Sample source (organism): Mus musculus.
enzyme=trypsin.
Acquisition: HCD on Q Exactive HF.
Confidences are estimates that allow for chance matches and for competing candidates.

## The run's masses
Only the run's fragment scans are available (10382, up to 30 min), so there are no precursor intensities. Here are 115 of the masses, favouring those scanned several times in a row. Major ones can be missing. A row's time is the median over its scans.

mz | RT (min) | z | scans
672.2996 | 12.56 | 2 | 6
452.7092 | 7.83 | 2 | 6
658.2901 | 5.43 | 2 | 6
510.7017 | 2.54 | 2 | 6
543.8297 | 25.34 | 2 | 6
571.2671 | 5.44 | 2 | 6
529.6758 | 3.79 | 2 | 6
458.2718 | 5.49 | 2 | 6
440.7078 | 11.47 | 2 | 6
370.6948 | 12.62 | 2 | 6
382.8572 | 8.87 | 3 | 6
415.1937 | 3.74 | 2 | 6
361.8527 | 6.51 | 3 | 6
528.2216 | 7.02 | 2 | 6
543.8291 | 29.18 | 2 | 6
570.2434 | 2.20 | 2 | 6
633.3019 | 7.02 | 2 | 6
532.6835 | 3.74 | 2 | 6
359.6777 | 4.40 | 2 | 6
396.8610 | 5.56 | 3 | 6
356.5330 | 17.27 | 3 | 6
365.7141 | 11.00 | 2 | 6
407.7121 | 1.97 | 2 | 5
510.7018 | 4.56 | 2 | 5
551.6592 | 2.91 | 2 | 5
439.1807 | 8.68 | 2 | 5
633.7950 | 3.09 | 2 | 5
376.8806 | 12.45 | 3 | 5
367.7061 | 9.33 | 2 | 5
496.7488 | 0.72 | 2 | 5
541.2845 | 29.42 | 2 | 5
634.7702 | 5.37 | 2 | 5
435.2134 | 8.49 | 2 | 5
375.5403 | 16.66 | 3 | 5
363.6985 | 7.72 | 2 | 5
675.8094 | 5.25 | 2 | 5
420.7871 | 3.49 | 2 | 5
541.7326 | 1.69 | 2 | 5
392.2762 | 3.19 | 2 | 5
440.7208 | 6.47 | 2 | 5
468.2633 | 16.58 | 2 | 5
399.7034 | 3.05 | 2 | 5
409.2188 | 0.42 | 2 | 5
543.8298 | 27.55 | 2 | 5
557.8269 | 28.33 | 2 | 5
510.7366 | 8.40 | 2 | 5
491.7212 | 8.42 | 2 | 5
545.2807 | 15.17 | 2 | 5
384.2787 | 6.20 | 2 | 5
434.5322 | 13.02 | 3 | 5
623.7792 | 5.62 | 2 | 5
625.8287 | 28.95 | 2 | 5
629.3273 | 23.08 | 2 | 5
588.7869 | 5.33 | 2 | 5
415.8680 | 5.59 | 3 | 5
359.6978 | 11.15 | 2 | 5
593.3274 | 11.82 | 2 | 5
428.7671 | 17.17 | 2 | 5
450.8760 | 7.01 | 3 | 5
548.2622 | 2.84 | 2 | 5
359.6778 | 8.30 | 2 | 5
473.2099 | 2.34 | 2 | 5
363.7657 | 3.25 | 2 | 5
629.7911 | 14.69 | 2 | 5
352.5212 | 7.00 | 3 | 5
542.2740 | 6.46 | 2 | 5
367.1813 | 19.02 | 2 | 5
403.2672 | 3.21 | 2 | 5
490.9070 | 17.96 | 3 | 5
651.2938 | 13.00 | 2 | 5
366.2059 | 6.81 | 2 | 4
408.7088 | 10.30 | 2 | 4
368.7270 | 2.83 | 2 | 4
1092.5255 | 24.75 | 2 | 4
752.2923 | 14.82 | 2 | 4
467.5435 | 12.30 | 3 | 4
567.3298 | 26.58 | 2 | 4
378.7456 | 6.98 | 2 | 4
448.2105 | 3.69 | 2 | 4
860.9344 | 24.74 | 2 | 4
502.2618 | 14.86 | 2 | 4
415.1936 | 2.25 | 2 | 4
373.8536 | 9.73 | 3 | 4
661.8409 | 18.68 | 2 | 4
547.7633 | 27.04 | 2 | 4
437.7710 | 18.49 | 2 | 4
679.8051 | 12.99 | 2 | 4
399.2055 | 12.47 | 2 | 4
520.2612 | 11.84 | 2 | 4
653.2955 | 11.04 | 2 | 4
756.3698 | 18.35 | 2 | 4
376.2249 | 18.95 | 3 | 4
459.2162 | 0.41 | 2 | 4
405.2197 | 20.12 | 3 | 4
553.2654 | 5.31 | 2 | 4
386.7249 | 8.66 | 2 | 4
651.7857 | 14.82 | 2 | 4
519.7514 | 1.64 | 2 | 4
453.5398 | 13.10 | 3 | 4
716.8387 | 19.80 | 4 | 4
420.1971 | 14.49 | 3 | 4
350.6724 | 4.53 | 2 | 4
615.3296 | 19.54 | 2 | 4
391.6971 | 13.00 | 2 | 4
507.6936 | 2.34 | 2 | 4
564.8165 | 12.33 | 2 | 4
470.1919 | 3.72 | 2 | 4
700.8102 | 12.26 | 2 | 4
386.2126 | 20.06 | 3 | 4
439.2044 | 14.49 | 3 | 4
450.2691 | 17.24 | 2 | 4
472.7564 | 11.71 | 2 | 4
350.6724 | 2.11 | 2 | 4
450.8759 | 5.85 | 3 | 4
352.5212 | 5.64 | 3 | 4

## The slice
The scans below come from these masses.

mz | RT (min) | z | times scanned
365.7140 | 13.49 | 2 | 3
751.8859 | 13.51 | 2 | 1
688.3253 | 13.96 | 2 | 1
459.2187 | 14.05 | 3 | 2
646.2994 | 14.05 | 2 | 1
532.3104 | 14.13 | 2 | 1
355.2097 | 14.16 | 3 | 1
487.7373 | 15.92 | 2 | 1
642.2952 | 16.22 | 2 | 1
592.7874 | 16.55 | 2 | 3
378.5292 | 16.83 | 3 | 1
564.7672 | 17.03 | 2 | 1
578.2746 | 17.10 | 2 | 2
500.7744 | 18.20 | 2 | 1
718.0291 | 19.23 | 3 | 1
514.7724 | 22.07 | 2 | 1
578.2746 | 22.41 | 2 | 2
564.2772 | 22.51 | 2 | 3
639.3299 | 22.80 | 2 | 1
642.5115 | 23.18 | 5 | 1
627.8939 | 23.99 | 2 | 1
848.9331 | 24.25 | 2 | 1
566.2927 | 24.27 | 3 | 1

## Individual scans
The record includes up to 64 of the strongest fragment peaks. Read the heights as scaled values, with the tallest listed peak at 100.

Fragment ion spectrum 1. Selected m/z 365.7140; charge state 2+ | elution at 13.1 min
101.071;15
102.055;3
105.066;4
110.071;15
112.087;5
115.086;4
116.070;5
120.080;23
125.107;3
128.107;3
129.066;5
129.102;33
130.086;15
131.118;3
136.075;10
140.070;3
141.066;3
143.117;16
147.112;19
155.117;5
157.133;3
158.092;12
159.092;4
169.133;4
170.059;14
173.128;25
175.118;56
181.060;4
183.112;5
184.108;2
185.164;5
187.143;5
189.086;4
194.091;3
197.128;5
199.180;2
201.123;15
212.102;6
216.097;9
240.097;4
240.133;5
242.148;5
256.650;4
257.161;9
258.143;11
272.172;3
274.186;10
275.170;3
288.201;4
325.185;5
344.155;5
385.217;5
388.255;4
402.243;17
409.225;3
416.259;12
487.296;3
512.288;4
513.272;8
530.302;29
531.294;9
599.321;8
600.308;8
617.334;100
Putative IDs:
* LSNGLAR - 0.70
* none of these - 0.30
What each peak is:
m/z 175.118: y1
m/z 416.259: y4
m/z 530.302: y5
m/z 617.334: y6
m/z 201.123: b2
m/z 158.092: y1-NH3
m/z 513.272: y5-NH3
m/z 599.321: y6-H2O
m/z 600.308: y6-NH3
m/z 183.112: b2-H2O
m/z 173.128: a2
m/z 242.148: int(GLA)
m/z 112.087: Imm-R-NH3

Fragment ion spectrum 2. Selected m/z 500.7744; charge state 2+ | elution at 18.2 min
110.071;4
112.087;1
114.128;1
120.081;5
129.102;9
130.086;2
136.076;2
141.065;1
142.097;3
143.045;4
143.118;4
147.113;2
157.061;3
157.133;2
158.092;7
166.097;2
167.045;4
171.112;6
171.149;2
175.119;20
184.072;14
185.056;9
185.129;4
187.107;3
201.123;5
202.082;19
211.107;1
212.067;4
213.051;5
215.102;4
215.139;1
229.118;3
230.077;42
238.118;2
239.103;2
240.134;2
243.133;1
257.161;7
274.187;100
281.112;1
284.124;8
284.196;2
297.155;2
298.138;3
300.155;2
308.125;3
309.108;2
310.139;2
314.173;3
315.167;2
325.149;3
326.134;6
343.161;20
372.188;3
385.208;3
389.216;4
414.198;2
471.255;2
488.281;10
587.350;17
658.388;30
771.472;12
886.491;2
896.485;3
Putative IDs:
* NDLAVVDVR - 0.99
What each peak is:
m/z 175.119: y1
m/z 274.187: y2
m/z 389.216: y3
m/z 488.281: y4
m/z 587.350: y5
m/z 658.388: y6
m/z 771.472: y7
m/z 886.491: y8
m/z 230.077: b2
m/z 343.161: b3
m/z 414.198: b4
m/z 158.092: y1-NH3
m/z 257.161: y2-NH3
m/z 372.188: y3-NH3
m/z 471.255: y4-NH3
m/z 212.067: b2-H2O
m/z 213.051: b2-NH3
m/z 325.149: b3-H2O
m/z 326.134: b3-NH3
m/z 202.082: a2
m/z 315.167: a3
m/z 143.118: int(AV-CO)
m/z 157.133: int(LA-CO)
m/z 171.112: int(AV)
m/z 185.129: int(LA)
m/z 187.107: int(VD-CO)
m/z 201.123: int(DL-CO)
m/z 215.102: int(VD)
m/z 229.118: int(DL)
m/z 284.196: int(LAV)
m/z 300.155: int(DLA)
m/z 314.173: int(VVD)
m/z 385.208: int(AVVD)
m/z 112.087: Imm-R-NH3

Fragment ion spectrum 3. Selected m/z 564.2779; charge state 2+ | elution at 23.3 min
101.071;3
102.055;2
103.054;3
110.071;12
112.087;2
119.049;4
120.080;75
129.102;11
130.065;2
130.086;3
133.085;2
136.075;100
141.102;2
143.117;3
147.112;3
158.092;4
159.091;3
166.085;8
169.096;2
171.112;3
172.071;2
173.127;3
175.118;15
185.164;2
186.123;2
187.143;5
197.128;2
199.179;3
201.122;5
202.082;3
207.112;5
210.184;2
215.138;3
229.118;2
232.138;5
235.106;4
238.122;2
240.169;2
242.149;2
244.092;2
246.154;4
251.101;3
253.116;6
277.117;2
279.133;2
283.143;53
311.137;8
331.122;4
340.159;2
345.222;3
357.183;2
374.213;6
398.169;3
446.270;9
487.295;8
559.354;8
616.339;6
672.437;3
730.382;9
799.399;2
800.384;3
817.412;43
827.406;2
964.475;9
Putative IDs:
* YFSNELQAR - 0.99
What each peak is:
m/z 175.118: y1
m/z 246.154: y2
m/z 374.213: y3
m/z 487.295: y4
m/z 616.339: y5
m/z 730.382: y6
m/z 817.412: y7
m/z 964.475: y8
m/z 311.137: b2
m/z 398.169: b3
m/z 158.092: y1-NH3
m/z 357.183: y3-NH3
m/z 799.399: y7-H2O
m/z 800.384: y7-NH3
m/z 283.143: a2
m/z 202.082: int(SN)
m/z 207.112: int(FS-CO)
m/z 235.106: int(FS)
m/z 242.149: int(LQ)
m/z 244.092: int(NE)
m/z 331.122: int(SNE)
m/z 101.071: Imm-Q
m/z 102.055: Imm-E
m/z 112.087: Imm-R-NH3
m/z 120.080: Imm-F
m/z 136.075: Imm-Y

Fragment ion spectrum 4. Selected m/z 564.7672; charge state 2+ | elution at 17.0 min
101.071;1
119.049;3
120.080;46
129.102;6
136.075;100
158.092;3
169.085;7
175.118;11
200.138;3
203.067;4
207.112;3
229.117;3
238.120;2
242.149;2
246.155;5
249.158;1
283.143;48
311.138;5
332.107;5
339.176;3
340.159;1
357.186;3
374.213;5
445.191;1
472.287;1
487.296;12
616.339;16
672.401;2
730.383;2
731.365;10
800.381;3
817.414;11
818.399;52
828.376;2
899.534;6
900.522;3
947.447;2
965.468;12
Compared with scan 3, the neutral mass is about 0.98 Da heavier. Recurring here: that scan's b2, y1, y2, y3, y4 and y5. Shifted by that mass: scan 3's y6 to 731.365, y7 to 818.399, y8 to 965.468.
Putative IDs:
* YFSN[Deamidated]ELQAR - 0.99
What each peak is:
m/z 175.118: y1
m/z 246.155: y2
m/z 374.213: y3
m/z 487.296: y4
m/z 616.339: y5
m/z 731.365: y6
m/z 818.399: y7
m/z 965.468: y8
m/z 311.138: b2
m/z 158.092: y1-NH3
m/z 357.186: y3-NH3
m/z 800.381: y7-H2O
m/z 947.447: y8-H2O
m/z 283.143: a2
m/z 203.067: int(SN[Deamidated])
m/z 242.149: int(LQ)
m/z 332.107: int(SN[Deamidated]E)
m/z 445.191: int(SN[Deamidated]EL)
m/z 101.071: Imm-Q
m/z 120.080: Imm-F
m/z 136.075: Imm-Y

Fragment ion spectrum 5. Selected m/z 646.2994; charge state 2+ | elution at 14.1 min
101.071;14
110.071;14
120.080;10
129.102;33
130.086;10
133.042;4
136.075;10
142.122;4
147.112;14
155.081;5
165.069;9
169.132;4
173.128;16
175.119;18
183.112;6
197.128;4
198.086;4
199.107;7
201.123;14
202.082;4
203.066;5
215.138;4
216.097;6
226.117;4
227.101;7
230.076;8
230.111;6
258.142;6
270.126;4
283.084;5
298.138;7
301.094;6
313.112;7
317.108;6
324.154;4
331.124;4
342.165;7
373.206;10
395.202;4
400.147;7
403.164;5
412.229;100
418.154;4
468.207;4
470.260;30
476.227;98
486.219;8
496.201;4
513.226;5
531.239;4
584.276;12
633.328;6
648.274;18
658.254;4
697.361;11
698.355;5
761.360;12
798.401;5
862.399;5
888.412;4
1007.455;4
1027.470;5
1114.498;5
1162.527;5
Putative IDs:
* LSDNTLGDPGM[Oxidation]R - 0.90
* LSDNTLGDP[Oxidation]GMR - 0.10
What each peak is for the first candidate:
m/z 175.119: y1
m/z 476.227: y4
m/z 648.274: y6
m/z 761.360: y7
m/z 862.399: y8
m/z 201.123: b2
m/z 531.239: b5
m/z 412.229: y4-CH4SO
m/z 584.276: y6-CH4SO
m/z 697.361: y7-CH4SO
m/z 1027.470: y10-CH4SO
m/z 183.112: b2-H2O
m/z 298.138: b3-H2O
m/z 513.226: b5-H2O
m/z 173.128: a2
m/z 313.112: int(DNT-H2O)
m/z 317.108: int(SDN)
m/z 331.124: int(DNT)
m/z 418.154: int(SDNT)

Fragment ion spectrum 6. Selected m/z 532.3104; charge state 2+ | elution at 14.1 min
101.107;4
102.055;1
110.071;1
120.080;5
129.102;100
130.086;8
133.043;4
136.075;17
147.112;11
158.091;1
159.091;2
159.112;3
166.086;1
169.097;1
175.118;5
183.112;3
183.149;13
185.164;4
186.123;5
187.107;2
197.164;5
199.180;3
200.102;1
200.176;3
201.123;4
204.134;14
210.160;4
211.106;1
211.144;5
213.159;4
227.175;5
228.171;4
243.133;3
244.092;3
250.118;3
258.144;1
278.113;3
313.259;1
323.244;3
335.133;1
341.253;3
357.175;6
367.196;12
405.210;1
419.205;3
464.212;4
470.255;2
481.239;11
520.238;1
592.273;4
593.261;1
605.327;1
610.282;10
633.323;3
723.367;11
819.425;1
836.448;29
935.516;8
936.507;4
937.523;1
Putative IDs:
* KVLLENYGK - 0.99
What each peak is:
m/z 147.112: y1
m/z 204.134: y2
m/z 367.196: y3
m/z 481.239: y4
m/z 610.282: y5
m/z 723.367: y6
m/z 836.448: y7
m/z 935.516: y8
m/z 228.171: b2
m/z 341.253: b3
m/z 129.102: y1-H2O
m/z 130.086: y1-NH3
m/z 186.123: y2-H2O
m/z 187.107: y2-NH3
m/z 464.212: y4-NH3
m/z 592.273: y5-H2O
m/z 593.261: y5-NH3
m/z 819.425: y7-NH3
m/z 210.160: b2-H2O
m/z 211.144: b2-NH3
m/z 323.244: b3-H2O
m/z 101.107: a1
m/z 200.176: a2
m/z 313.259: a3
m/z 185.164: int(VL-CO)
m/z 199.180: int(LL-CO)
m/z 213.159: int(VL)
m/z 227.175: int(LL)
m/z 243.133: int(LE)
m/z 244.092: int(EN)
m/z 250.118: int(NY-CO)
m/z 278.113: int(NY)
m/z 335.133: int(NYG)
m/z 357.175: int(LEN)
m/z 520.238: int(LENY)
m/z 102.055: Imm-E
m/z 136.075: Imm-Y

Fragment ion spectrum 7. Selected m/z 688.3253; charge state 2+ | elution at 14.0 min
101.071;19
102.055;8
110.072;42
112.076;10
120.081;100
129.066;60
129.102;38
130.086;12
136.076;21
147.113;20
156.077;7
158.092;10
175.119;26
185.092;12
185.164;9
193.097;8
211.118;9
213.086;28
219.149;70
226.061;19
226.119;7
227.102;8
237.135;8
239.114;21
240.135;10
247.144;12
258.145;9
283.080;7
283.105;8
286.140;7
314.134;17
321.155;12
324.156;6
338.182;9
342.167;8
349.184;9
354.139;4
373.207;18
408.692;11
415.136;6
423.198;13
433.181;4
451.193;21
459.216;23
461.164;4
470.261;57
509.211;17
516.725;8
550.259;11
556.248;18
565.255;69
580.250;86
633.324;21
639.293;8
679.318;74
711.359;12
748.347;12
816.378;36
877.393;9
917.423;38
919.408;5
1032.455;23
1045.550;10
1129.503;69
Putative IDs:
* VFPDTHVAC[Carbamidomethyl]SSR - 0.99
What each peak is:
m/z 175.119: y1
m/z 349.184: y3
m/z 509.211: y4
m/z 580.250: y5
m/z 679.318: y6
m/z 816.378: y7
m/z 408.692: y7²⁺
m/z 917.423: y8
m/z 1032.455: y9
m/z 516.725: y9²⁺
m/z 1129.503: y10
m/z 565.255: y10²⁺
m/z 247.144: b2
m/z 158.092: y1-NH3
m/z 556.248: y10-H2O²⁺
m/z 219.149: a2
m/z 185.092: int(PD-CO)
m/z 211.118: int(TH-CO)
m/z 213.086: int(PD)
m/z 237.135: int(HV)
m/z 239.114: int(TH)
m/z 314.134: int(PDT)
m/z 338.182: int(THV)
m/z 354.139: int(DTH)
m/z 451.193: int(PDTH)
m/z 550.259: int(PDTHV)
m/z 110.072: Imm-H
m/z 120.081: Imm-F

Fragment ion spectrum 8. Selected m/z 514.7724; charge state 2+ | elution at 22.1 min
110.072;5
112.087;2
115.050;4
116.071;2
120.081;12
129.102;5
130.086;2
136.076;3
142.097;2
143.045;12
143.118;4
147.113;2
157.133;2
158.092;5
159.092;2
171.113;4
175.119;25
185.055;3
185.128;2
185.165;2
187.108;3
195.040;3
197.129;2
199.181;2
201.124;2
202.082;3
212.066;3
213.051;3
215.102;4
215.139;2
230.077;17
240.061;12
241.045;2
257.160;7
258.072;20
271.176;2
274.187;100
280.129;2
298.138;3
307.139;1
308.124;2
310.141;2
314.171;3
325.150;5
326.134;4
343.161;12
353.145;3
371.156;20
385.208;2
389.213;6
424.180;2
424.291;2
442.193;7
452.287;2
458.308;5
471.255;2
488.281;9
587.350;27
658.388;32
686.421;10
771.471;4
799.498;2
Against scan 2, the neutral mass is about 28.00 Da heavier. Recurring here: that scan's y1, y2, y3, y4, y5, y6 and y7. Moved by the same mass: scan 2's b2 to 258.072, b3 to 371.156, b4 to 442.193.
Putative IDs:
* [Formyl]-NDLAVVDVR - 0.85
* none of these - 0.15
What each peak is:
m/z 175.119: y1
m/z 274.187: y2
m/z 389.213: y3
m/z 488.281: y4
m/z 587.350: y5
m/z 658.388: y6
m/z 771.471: y7
m/z 143.045: b1
m/z 258.072: b2
m/z 371.156: b3
m/z 442.193: b4
m/z 158.092: y1-NH3
m/z 257.160: y2-NH3
m/z 471.255: y4-NH3
m/z 240.061: b2-H2O
m/z 241.045: b2-NH3
m/z 353.145: b3-H2O
m/z 424.180: b4-H2O
m/z 115.050: a1
m/z 230.077: a2
m/z 343.161: a3
m/z 143.118: int(AV-CO)
m/z 157.133: int(LA-CO)
m/z 171.113: int(AV)
m/z 185.128: int(LA)
m/z 187.108: int(VD-CO)
m/z 215.102: int(VD)
m/z 314.171: int(VVD)
m/z 385.208: int(AVVD)
m/z 112.087: Imm-R-NH3

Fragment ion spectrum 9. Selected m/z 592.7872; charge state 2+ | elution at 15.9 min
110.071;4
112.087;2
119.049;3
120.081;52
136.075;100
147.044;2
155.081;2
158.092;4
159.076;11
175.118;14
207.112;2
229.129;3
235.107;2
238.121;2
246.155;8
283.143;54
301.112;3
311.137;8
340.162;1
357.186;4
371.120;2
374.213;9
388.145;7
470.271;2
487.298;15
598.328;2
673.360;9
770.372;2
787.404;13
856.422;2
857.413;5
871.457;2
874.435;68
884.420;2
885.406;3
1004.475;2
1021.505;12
Relative to scan 3, this peptide measures about 57.02 Da heavier. Recurring here: that scan's b2, y1, y2, y3 and y4. Shifted by that mass: that scan's y5 to 673.360, y6 to 787.404, y7 to 874.435, y8 to 1021.505.
Putative IDs:
* YFSNE[Carbamidomethyl]LQAR - 0.90
What each peak is:
m/z 175.118: y1
m/z 246.155: y2
m/z 374.213: y3
m/z 487.298: y4
m/z 673.360: y5
m/z 787.404: y6
m/z 874.435: y7
m/z 1021.505: y8
m/z 311.137: b2
m/z 158.092: y1-NH3
m/z 229.129: y2-NH3
m/z 357.186: y3-NH3
m/z 470.271: y4-NH3
m/z 770.372: y6-NH3
m/z 856.422: y7-H2O
m/z 857.413: y7-NH3
m/z 1004.475: y8-NH3
m/z 283.143: a2
m/z 207.112: int(FS-CO)
m/z 235.107: int(FS)
m/z 301.112: int(NE[Carbamidomethyl])
m/z 388.145: int(SNE[Carbamidomethyl])
m/z 112.087: Imm-R-NH3
m/z 120.081: Imm-F
m/z 136.075: Imm-Y

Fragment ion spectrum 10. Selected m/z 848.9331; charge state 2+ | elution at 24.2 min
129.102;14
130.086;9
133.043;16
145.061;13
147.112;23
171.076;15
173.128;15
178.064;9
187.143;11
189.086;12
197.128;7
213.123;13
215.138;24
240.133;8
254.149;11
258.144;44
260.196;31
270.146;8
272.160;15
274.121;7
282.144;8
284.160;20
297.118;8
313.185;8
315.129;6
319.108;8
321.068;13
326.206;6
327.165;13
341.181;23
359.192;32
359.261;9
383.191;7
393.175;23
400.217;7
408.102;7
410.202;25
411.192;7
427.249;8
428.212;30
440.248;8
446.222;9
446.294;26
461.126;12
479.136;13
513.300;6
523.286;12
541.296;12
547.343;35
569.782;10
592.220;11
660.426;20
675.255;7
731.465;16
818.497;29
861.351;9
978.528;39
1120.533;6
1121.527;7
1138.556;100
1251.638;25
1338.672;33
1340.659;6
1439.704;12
Putative IDs:
* SGLTSIC[Carbamidomethyl]C[Carbamidomethyl]SALTSVLK - 0.99
What each peak is:
m/z 147.112: y1
m/z 260.196: y2
m/z 359.261: y3
m/z 446.294: y4
m/z 547.343: y5
m/z 660.426: y6
m/z 731.465: y7
m/z 818.497: y8
m/z 978.528: y9
m/z 1138.556: y10
m/z 569.782: y10²⁺
m/z 1251.638: y11
m/z 1338.672: y12
m/z 145.061: b2
m/z 258.144: b3
m/z 359.192: b4
m/z 446.222: b5
m/z 129.102: y1-H2O
m/z 130.086: y1-NH3
m/z 1121.527: y10-NH3
m/z 240.133: b3-H2O
m/z 341.181: b4-H2O
m/z 428.212: b5-H2O
m/z 541.296: b6-H2O
m/z 861.351: b8-H2O
m/z 171.076: int(TS-H2O)
m/z 187.143: int(LT-CO)
m/z 189.086: int(TS)
m/z 197.128: int(LT-H2O)
m/z 215.138: int(LT)
m/z 254.149: int(GLT-H2O)
m/z 272.160: int(GLT)
m/z 274.121: int(IC[Carbamidomethyl])
m/z 319.108: int(C[Carbamidomethyl]SA)
m/z 321.068: int(C[Carbamidomethyl]C[Carbamidomethyl])
m/z 408.102: int(C[Carbamidomethyl]C[Carbamidomethyl]S)
m/z 479.136: int(C[Carbamidomethyl]C[Carbamidomethyl]SA)
m/z 133.043: Imm-C(cam)

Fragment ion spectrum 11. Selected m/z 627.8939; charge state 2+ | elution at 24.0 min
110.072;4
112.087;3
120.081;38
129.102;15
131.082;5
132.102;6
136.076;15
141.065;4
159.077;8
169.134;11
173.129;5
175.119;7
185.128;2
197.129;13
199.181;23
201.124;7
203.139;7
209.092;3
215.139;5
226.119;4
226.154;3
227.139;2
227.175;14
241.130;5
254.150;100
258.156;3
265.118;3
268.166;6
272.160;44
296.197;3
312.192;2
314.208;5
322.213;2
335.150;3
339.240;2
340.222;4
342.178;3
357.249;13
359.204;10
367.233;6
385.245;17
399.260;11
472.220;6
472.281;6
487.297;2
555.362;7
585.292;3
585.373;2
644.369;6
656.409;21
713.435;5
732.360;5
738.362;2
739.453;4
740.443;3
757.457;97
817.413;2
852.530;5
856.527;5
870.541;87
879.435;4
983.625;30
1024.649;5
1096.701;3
Putative IDs:
* ASLLITTRPVAL - 0.99
What each peak is:
m/z 132.102: y1
m/z 203.139: y2
m/z 399.260: y4
m/z 555.362: y5
m/z 656.409: y6
m/z 757.457: y7
m/z 870.541: y8
m/z 983.625: y9
m/z 1096.701: y10
m/z 159.077: b2
m/z 272.160: b3
m/z 385.245: b4
m/z 856.527: b8
m/z 185.128: y2-H2O
m/z 739.453: y7-H2O
m/z 852.530: y8-H2O
m/z 141.065: b2-H2O
m/z 254.150: b3-H2O
m/z 367.233: b4-H2O
m/z 131.082: a2
m/z 357.249: a4
m/z 169.134: int(PV-CO)
m/z 173.129: int(SL-CO)
m/z 197.129: int(PV)
m/z 199.181: int(LL-CO)
m/z 201.124: int(SL)
m/z 215.139: int(IT)
m/z 227.175: int(LL)
m/z 258.156: int(TR)
m/z 268.166: int(PVA)
m/z 296.197: int(SLL-H2O)
m/z 314.208: int(SLL)
m/z 359.204: int(TTR)
m/z 112.087: Imm-R-NH3

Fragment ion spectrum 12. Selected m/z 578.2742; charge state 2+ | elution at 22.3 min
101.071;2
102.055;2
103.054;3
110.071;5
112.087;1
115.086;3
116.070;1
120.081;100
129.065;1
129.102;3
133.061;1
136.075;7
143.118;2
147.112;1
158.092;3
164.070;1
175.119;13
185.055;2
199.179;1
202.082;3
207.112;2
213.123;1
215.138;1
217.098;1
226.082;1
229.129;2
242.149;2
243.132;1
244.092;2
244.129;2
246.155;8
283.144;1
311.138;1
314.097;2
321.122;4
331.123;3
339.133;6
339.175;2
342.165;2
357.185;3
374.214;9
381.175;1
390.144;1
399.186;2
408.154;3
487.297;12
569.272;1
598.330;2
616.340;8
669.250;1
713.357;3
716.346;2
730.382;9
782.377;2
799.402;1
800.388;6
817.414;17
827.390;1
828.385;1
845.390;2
Compared with scan 3, this peptide measures about 27.99 Da heavier. Recurring here: that scan's y1, y2, y3, y4, y5, y6 and y7. Moved by the same mass: scan 3's b2 to 339.133.
Putative IDs:
* [Formyl]-YFSNELQAR - 0.80
* none of these - 0.20
What each peak is:
m/z 175.119: y1
m/z 246.155: y2
m/z 374.214: y3
m/z 487.297: y4
m/z 616.340: y5
m/z 730.382: y6
m/z 817.414: y7
m/z 339.133: b2
m/z 669.250: b5
m/z 158.092: y1-NH3
m/z 229.129: y2-NH3
m/z 357.185: y3-NH3
m/z 598.330: y5-H2O
m/z 713.357: y6-NH3
m/z 799.402: y7-H2O
m/z 800.388: y7-NH3
m/z 321.122: b2-H2O
m/z 408.154: b3-H2O
m/z 164.070: a1
m/z 311.138: a2
m/z 569.272: prec-H2O²⁺
m/z 202.082: int(SN)
m/z 215.138: int(EL-CO)
m/z 226.082: int(NE-H2O)
m/z 242.149: int(LQ)
m/z 243.132: int(EL)
m/z 244.092: int(NE)
m/z 331.123: int(SNE)
m/z 101.071: Imm-Q
m/z 102.055: Imm-E
m/z 112.087: Imm-R-NH3
m/z 120.081: Imm-F
m/z 136.075: Imm-Y

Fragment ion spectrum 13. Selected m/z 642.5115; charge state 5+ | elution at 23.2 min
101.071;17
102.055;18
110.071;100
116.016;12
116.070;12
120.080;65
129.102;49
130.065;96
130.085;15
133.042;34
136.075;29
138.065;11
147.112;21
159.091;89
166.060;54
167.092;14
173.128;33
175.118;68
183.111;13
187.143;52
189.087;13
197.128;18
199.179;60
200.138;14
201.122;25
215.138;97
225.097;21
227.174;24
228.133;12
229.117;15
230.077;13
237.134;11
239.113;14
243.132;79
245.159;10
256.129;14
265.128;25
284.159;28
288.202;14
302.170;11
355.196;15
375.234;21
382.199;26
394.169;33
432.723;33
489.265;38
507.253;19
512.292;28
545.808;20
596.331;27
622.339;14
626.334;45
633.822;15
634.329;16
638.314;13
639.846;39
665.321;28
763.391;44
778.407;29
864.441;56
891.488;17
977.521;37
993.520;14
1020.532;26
Putative IDs:
* LELDNC[Carbamidomethyl]SLTSHSC[Carbamidomethyl]WNLSTILTHNHSLR - 0.90
What each peak is:
m/z 175.118: y1
m/z 288.202: y2
m/z 375.234: y3
m/z 512.292: y4
m/z 626.334: y5
m/z 763.391: y6
m/z 382.199: y6²⁺
m/z 864.441: y7
m/z 432.723: y7²⁺
m/z 977.521: y8
m/z 489.265: y8²⁺
m/z 545.808: y9²⁺
m/z 596.331: y10²⁺
m/z 639.846: y11²⁺
m/z 243.132: b2
m/z 215.138: a2
m/z 173.128: int(SL-CO)
m/z 183.111: int(SL-H2O)
m/z 189.087: int(TS)
m/z 199.179: int(IL-CO)
m/z 200.138: int(NL-CO)
m/z 201.122: int(SL)
m/z 225.097: int(SH)
m/z 227.174: int(IL)
m/z 228.133: int(NL)
m/z 229.117: int(LD)
m/z 230.077: int(DN)
m/z 239.113: int(TH)
m/z 284.159: int(SLT-H2O)
m/z 302.170: int(SLT)
m/z 102.055: Imm-E
m/z 110.071: Imm-H
m/z 133.042: Imm-C(cam)
m/z 159.091: Imm-W

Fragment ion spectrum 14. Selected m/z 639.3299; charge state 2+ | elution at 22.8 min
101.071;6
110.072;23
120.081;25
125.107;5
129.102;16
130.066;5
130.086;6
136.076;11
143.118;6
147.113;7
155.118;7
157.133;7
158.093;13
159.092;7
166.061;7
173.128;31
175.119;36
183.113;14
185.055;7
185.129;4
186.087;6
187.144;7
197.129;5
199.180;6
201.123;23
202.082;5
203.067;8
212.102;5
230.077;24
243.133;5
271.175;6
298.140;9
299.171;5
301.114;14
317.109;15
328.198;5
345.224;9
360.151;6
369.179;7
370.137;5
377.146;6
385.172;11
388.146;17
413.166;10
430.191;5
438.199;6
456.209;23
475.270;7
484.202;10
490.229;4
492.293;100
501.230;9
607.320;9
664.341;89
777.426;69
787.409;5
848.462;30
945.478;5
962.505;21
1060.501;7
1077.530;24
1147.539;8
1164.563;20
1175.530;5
Putative IDs:
* LSDNALGDFGIR - 0.99
What each peak is:
m/z 175.119: y1
m/z 345.224: y3
m/z 492.293: y4
m/z 607.320: y5
m/z 664.341: y6
m/z 777.426: y7
m/z 848.462: y8
m/z 962.505: y9
m/z 1077.530: y10
m/z 1164.563: y11
m/z 201.123: b2
m/z 430.191: b4
m/z 501.230: b5
m/z 158.093: y1-NH3
m/z 271.175: y2-NH3
m/z 328.198: y3-NH3
m/z 475.270: y4-NH3
m/z 945.478: y9-NH3
m/z 1060.501: y10-NH3
m/z 1147.539: y11-NH3
m/z 183.113: b2-H2O
m/z 298.140: b3-H2O
m/z 413.166: b4-NH3
m/z 484.202: b5-NH3
m/z 173.128: a2
m/z 157.133: int(AL-CO)
m/z 185.055: int(SD-H2O)
m/z 185.129: int(AL)
m/z 186.087: int(NA)
m/z 202.082: int(DN-CO)
m/z 203.067: int(SD)
m/z 230.077: int(DN)
m/z 299.171: int(NAL)
m/z 301.114: int(DNA)
m/z 317.109: int(SDN)
m/z 377.146: int(GDFG)
m/z 388.146: int(SDNA)
m/z 120.081: Imm-F

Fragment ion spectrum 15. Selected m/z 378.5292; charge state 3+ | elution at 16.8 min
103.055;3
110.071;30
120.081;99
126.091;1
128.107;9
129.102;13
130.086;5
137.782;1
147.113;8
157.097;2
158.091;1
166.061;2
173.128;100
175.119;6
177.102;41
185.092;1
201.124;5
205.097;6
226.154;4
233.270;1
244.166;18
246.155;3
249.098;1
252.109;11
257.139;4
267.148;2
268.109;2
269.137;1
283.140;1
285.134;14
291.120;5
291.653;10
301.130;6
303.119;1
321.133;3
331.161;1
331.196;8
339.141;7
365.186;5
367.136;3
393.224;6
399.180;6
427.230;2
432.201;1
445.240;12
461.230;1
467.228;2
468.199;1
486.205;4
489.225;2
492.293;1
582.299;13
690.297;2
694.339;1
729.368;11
Putative IDs:
* SLGFFHNSPK - 0.99
What each peak is:
m/z 147.113: y1
m/z 244.166: y2
m/z 331.196: y3
m/z 445.240: y4
m/z 582.299: y5
m/z 291.653: y5²⁺
m/z 729.368: y6
m/z 365.186: y6²⁺
m/z 467.228: y8²⁺
m/z 201.124: b2
m/z 129.102: y1-H2O
m/z 130.086: y1-NH3
m/z 226.154: y2-H2O
m/z 157.097: y3-H2O²⁺
m/z 427.230: y4-H2O
m/z 283.140: y5-NH3²⁺
m/z 173.128: a2
m/z 177.102: int(GF-CO)
m/z 185.092: int(SP)
m/z 205.097: int(GF)
m/z 252.109: int(HN)
m/z 257.139: int(FH-CO)
m/z 285.134: int(FH)
m/z 321.133: int(HNS-H2O)
m/z 339.141: int(HNS)
m/z 399.180: int(FHN)
m/z 432.201: int(FFH)
m/z 486.205: int(FHNS)
m/z 489.225: int(GFFH)
m/z 110.071: Imm-H
m/z 120.081: Imm-F

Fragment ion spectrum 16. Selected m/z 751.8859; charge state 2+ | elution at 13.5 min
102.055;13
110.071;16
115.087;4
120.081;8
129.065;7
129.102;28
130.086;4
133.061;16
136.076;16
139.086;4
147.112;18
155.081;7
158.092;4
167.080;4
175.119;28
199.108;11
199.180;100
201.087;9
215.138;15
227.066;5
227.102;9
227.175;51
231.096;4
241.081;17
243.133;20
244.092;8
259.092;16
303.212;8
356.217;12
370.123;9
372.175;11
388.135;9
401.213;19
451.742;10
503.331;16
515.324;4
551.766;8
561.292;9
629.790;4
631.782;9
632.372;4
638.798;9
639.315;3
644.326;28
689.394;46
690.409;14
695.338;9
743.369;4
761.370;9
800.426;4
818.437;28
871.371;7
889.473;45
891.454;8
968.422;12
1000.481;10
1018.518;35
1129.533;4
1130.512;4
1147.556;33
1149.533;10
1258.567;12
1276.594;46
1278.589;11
Putative IDs:
* LLEEEAEGETVRK - 0.99
What each peak is:
m/z 147.112: y1
m/z 303.212: y2
m/z 503.331: y4
m/z 632.372: y5
m/z 689.394: y6
m/z 818.437: y7
m/z 889.473: y8
m/z 1018.518: y9
m/z 1147.556: y10
m/z 1276.594: y11
m/z 638.798: y11²⁺
m/z 695.338: y12²⁺
m/z 227.175: b2
m/z 356.217: b3
m/z 129.102: y1-H2O
m/z 130.086: y1-NH3
m/z 800.426: y7-H2O
m/z 401.213: y7-NH3²⁺
m/z 1129.533: y10-H2O
m/z 629.790: y11-H2O²⁺
m/z 199.180: a2
m/z 743.369: prec-NH3²⁺
m/z 201.087: int(EA)
m/z 215.138: int(LE-CO)
m/z 231.096: int(ET)
m/z 241.081: int(EE-H2O)
m/z 243.133: int(LE)
m/z 259.092: int(EE)
m/z 370.123: int(EEE-H2O)
m/z 372.175: int(LEE)
m/z 388.135: int(EEE)
m/z 102.055: Imm-E

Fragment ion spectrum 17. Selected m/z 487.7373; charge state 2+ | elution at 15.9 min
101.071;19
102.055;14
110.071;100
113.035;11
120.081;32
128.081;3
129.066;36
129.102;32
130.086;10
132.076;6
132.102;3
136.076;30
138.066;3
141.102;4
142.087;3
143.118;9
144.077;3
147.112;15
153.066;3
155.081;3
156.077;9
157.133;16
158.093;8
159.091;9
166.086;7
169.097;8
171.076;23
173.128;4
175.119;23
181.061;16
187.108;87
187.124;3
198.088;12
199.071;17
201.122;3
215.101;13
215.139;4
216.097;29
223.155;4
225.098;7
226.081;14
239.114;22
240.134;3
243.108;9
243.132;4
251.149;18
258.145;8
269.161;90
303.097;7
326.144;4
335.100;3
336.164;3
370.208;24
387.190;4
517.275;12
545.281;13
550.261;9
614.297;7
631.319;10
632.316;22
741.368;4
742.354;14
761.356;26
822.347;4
Putative IDs:
* TNQNFTHL - 0.99
What each peak is:
m/z 132.102: y1
m/z 269.161: y2
m/z 370.208: y3
m/z 517.275: y4
m/z 631.319: y5
m/z 216.097: b2
m/z 251.149: y2-H2O
m/z 614.297: y5-NH3
m/z 741.368: y6-H2O
m/z 742.354: y6-NH3
m/z 198.088: b2-H2O
m/z 199.071: b2-NH3
m/z 326.144: b3-H2O
m/z 101.071: Imm-Q
m/z 110.071: Imm-H
m/z 120.081: Imm-F

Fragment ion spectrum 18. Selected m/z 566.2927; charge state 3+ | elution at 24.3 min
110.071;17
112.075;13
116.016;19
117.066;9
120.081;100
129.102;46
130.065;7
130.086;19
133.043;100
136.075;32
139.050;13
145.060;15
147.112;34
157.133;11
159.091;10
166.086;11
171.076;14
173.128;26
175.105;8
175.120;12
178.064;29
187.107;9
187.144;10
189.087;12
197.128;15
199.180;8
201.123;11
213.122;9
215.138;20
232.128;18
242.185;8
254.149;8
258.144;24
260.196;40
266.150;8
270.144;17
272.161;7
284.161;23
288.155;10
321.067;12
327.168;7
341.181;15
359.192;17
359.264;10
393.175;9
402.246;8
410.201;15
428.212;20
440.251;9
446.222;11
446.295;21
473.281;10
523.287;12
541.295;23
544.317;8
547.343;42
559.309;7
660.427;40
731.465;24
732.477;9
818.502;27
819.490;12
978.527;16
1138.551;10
Same neutral mass as scan 10, at another charge and at about the same time. Recurring here: scan 10's y3, y4, y5, y6, y7, y8, y9 and y10.
Putative IDs:
* SGLTSIC[Carbamidomethyl]C[Carbamidomethyl]SALTSVLK - 0.99
What each peak is:
m/z 147.112: y1
m/z 260.196: y2
m/z 359.264: y3
m/z 446.295: y4
m/z 547.343: y5
m/z 660.427: y6
m/z 731.465: y7
m/z 818.502: y8
m/z 978.527: y9
m/z 1138.551: y10
m/z 145.060: b2
m/z 258.144: b3
m/z 359.192: b4
m/z 446.222: b5
m/z 559.309: b6
m/z 129.102: y1-H2O
m/z 130.086: y1-NH3
m/z 242.185: y2-H2O
m/z 215.138: y4-NH3²⁺
m/z 341.181: b4-H2O
m/z 428.212: b5-H2O
m/z 541.295: b6-H2O
m/z 117.066: a2
m/z 254.149: int(GLT-H2O)
m/z 270.144: int(TSV-H2O)
m/z 272.161: int(GLT)
m/z 288.155: int(TSV)
m/z 133.043: Imm-C(cam)

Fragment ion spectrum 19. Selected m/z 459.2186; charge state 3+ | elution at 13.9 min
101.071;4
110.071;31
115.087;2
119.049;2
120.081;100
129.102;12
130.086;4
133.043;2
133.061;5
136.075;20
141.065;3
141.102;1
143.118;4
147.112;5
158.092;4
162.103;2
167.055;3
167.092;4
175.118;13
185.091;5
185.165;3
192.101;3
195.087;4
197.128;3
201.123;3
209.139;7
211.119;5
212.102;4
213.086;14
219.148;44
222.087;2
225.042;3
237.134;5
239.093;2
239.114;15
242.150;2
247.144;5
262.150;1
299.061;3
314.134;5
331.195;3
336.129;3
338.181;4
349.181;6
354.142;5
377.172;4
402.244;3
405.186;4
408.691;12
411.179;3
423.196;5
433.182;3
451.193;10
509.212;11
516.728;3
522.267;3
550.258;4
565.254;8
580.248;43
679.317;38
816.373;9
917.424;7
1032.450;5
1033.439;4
Same neutral mass as scan 7, at another charge and at about the same time. Recurring here: scan 7's y5, y6, y7, y7²⁺, y8, y9, y9²⁺ and y10²⁺.
Putative IDs:
* VFPDTHVAC[Carbamidomethyl]SSR - 0.99
What each peak is:
m/z 175.118: y1
m/z 262.150: y2
m/z 349.181: y3
m/z 509.212: y4
m/z 580.248: y5
m/z 679.317: y6
m/z 816.373: y7
m/z 408.691: y7²⁺
m/z 917.424: y8
m/z 1032.450: y9
m/z 516.728: y9²⁺
m/z 565.254: y10²⁺
m/z 377.172: y10³⁺
m/z 247.144: b2
m/z 158.092: y1-NH3
m/z 219.148: a2
m/z 185.091: int(PD-CO)
m/z 209.139: int(HV-CO)
m/z 211.119: int(TH-CO)
m/z 213.086: int(PD)
m/z 237.134: int(HV)
m/z 239.114: int(TH)
m/z 314.134: int(PDT)
m/z 336.129: int(DTH-H2O)
m/z 338.181: int(THV)
m/z 354.142: int(DTH)
m/z 451.193: int(PDTH)
m/z 550.258: int(PDTHV)
m/z 110.071: Imm-H
m/z 120.081: Imm-F
m/z 133.043: Imm-C(cam)

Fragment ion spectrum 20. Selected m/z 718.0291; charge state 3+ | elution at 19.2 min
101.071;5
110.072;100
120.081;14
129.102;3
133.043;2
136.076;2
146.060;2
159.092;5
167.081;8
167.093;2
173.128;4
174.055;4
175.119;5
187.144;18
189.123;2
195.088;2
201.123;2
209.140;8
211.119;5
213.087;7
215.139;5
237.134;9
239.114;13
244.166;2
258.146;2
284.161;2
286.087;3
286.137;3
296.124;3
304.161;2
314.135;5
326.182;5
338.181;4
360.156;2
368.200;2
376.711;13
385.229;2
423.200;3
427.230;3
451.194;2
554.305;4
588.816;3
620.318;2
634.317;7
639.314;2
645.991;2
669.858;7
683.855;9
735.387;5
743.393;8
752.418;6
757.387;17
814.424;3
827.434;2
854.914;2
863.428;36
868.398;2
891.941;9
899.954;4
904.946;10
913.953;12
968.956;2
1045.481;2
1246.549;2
Putative IDs:
* RGGRPLDQVQC[Carbamidomethyl]VFPDTHVA - 0.90
What each peak is:
m/z 189.123: y2
m/z 326.182: y3
m/z 427.230: y4
m/z 639.314: y6
m/z 1045.481: y9
m/z 752.418: b7
m/z 376.711: b7²⁺
m/z 554.305: b10²⁺
m/z 634.317: b11²⁺
m/z 683.855: b12²⁺
m/z 757.387: b13²⁺
m/z 863.428: b15²⁺
m/z 913.953: b16²⁺
m/z 735.387: b7-NH3
m/z 368.200: b7-NH3²⁺
m/z 854.914: b15-NH3²⁺
m/z 904.946: b16-H2O²⁺
m/z 209.140: int(HV-CO)
m/z 211.119: int(TH-CO)
m/z 213.087: int(PD)
m/z 237.134: int(HV)
m/z 239.114: int(TH)
m/z 296.124: int(PDT-H2O)
m/z 314.135: int(PDT)
m/z 338.181: int(THV)
m/z 360.156: int(FPD)
m/z 451.194: int(PDTH)
m/z 101.071: Imm-Q
m/z 110.072: Imm-H
m/z 120.081: Imm-F
m/z 133.043: Imm-C(cam)

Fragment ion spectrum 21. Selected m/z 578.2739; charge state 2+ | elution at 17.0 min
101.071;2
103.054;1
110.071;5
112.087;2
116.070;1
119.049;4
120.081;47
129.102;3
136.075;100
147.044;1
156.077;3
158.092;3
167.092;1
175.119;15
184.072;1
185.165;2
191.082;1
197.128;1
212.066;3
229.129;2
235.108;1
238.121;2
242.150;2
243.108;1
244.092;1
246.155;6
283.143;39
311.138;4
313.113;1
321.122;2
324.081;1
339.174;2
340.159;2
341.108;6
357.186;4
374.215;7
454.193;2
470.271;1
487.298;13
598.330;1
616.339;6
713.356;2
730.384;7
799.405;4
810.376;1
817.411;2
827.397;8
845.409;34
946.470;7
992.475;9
Relative to scan 3, the neutral mass is about 27.99 Da heavier. The peaks in common include scan 3's b2, y1, y2, y3, y4, y5 and y6. Moved by the same mass: scan 3's y7 to 845.409, y8 to 992.475.
Putative IDs:
* YFS[Formyl]NELQAR - 0.90
What each peak is:
m/z 175.119: y1
m/z 246.155: y2
m/z 374.215: y3
m/z 487.298: y4
m/z 616.339: y5
m/z 730.384: y6
m/z 845.409: y7
m/z 992.475: y8
m/z 311.138: b2
m/z 158.092: y1-NH3
m/z 229.129: y2-NH3
m/z 357.186: y3-NH3
m/z 470.271: y4-NH3
m/z 598.330: y5-H2O
m/z 713.356: y6-NH3
m/z 827.397: y7-H2O
m/z 283.143: a2
m/z 242.150: int(LQ)
m/z 244.092: int(NE)
m/z 101.071: Imm-Q
m/z 112.087: Imm-R-NH3
m/z 120.081: Imm-F
m/z 136.075: Imm-Y

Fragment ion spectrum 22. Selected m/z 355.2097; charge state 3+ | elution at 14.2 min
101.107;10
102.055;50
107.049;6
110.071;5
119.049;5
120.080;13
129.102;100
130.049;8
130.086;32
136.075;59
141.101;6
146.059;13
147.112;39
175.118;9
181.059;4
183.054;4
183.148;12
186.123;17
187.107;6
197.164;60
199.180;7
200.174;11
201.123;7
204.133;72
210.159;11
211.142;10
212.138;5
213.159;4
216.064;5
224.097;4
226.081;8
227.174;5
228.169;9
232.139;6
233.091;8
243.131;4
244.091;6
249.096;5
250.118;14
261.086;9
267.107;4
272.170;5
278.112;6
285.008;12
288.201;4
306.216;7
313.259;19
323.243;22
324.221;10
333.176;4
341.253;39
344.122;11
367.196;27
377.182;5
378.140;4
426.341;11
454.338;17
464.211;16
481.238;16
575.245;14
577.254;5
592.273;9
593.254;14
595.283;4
The same neutral mass as scan 6, at another charge and at about the same time. Recurring here: scan 6's b2, b3, y1, y2, y3 and y4.
Putative IDs:
* KVLLENYGK - 0.99
What each peak is:
m/z 147.112: y1
m/z 204.133: y2
m/z 367.196: y3
m/z 481.238: y4
m/z 228.169: b2
m/z 341.253: b3
m/z 454.338: b4
m/z 129.102: y1-H2O
m/z 130.086: y1-NH3
m/z 186.123: y2-H2O
m/z 187.107: y2-NH3
m/z 464.211: y4-NH3
m/z 592.273: y5-H2O
m/z 593.254: y5-NH3
m/z 210.159: b2-H2O
m/z 211.142: b2-NH3
m/z 323.243: b3-H2O
m/z 101.107: a1
m/z 200.174: a2
m/z 313.259: a3
m/z 426.341: a4
m/z 199.180: int(LL-CO)
m/z 213.159: int(VL)
m/z 226.081: int(EN-H2O)
m/z 227.174: int(LL)
m/z 243.131: int(LE)
m/z 244.091: int(EN)
m/z 250.118: int(NY-CO)
m/z 278.112: int(NY)
m/z 102.055: Imm-E
m/z 136.075: Imm-Y

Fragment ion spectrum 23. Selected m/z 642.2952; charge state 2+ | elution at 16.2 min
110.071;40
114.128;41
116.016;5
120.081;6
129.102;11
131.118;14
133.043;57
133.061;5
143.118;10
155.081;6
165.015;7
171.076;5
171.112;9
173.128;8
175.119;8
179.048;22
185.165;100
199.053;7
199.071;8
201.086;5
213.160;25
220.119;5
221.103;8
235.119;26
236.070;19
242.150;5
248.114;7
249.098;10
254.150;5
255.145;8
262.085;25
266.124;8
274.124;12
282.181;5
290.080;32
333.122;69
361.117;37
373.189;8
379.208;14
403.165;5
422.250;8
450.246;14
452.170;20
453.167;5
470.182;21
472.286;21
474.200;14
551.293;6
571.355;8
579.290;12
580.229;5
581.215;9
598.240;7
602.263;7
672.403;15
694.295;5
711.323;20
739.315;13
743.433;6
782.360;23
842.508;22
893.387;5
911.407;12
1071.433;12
Putative IDs:
* VLC[Carbamidomethyl]EALQHPGC[Carbamidomethyl] - 0.99
What each peak is:
m/z 179.048: y1
m/z 236.070: y2
m/z 333.122: y3
m/z 470.182: y4
m/z 598.240: y5
m/z 711.323: y6
m/z 782.360: y7
m/z 911.407: y8
m/z 1071.433: y9
m/z 213.160: b2
m/z 373.189: b3
m/z 452.170: y4-H2O
m/z 581.215: y5-NH3
m/z 694.295: y6-NH3
m/z 893.387: y8-H2O
m/z 185.165: a2
m/z 361.117: int(C[Carbamidomethyl]EA)
m/z 379.208: int(LQH)
m/z 403.165: int(LC[Carbamidomethyl]E)
m/z 450.246: int(ALQH)
m/z 474.200: int(LC[Carbamidomethyl]EA)
m/z 110.071: Imm-H
m/z 133.043: Imm-C(cam)

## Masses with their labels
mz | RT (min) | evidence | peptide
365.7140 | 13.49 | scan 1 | LSNGLAR (uncertain)
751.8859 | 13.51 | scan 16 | LLEEEAEGETVRK
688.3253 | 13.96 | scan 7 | VFPDTHVAC[Carbamidomethyl]SSR
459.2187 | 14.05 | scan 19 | VFPDTHVAC[Carbamidomethyl]SSR
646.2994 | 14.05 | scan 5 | LSDNTLGDPGM[Oxidation]R (site uncertain)
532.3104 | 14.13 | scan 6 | KVLLENYGK
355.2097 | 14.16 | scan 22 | KVLLENYGK
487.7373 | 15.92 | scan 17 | TNQNFTHL
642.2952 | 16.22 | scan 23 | VLC[Carbamidomethyl]EALQHPGC[Carbamidomethyl]
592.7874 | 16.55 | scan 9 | YFSNE[Carbamidomethyl]LQAR
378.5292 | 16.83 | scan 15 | SLGFFHNSPK
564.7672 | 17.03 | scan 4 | YFSN[Deamidated]ELQAR
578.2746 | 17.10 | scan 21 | YFS[Formyl]NELQAR
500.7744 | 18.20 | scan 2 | NDLAVVDVR
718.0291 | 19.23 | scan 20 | RGGRPLDQVQC[Carbamidomethyl]VFPDTHVA
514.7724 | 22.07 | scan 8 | [Formyl]-NDLAVVDVR
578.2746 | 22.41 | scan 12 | [Formyl]-YFSNELQAR (uncertain)
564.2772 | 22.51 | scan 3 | YFSNELQAR
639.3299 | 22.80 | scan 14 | LSDNALGDFGIR
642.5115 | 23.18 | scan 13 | LELDNC[Carbamidomethyl]SLTSHSC[Carbamidomethyl]WNLSTILTHNHSLR
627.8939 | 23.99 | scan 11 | ASLLITTRPVAL
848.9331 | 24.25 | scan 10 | SGLTSIC[Carbamidomethyl]C[Carbamidomethyl]SALTSVLK
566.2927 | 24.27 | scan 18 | SGLTSIC[Carbamidomethyl]C[Carbamidomethyl]SALTSVLK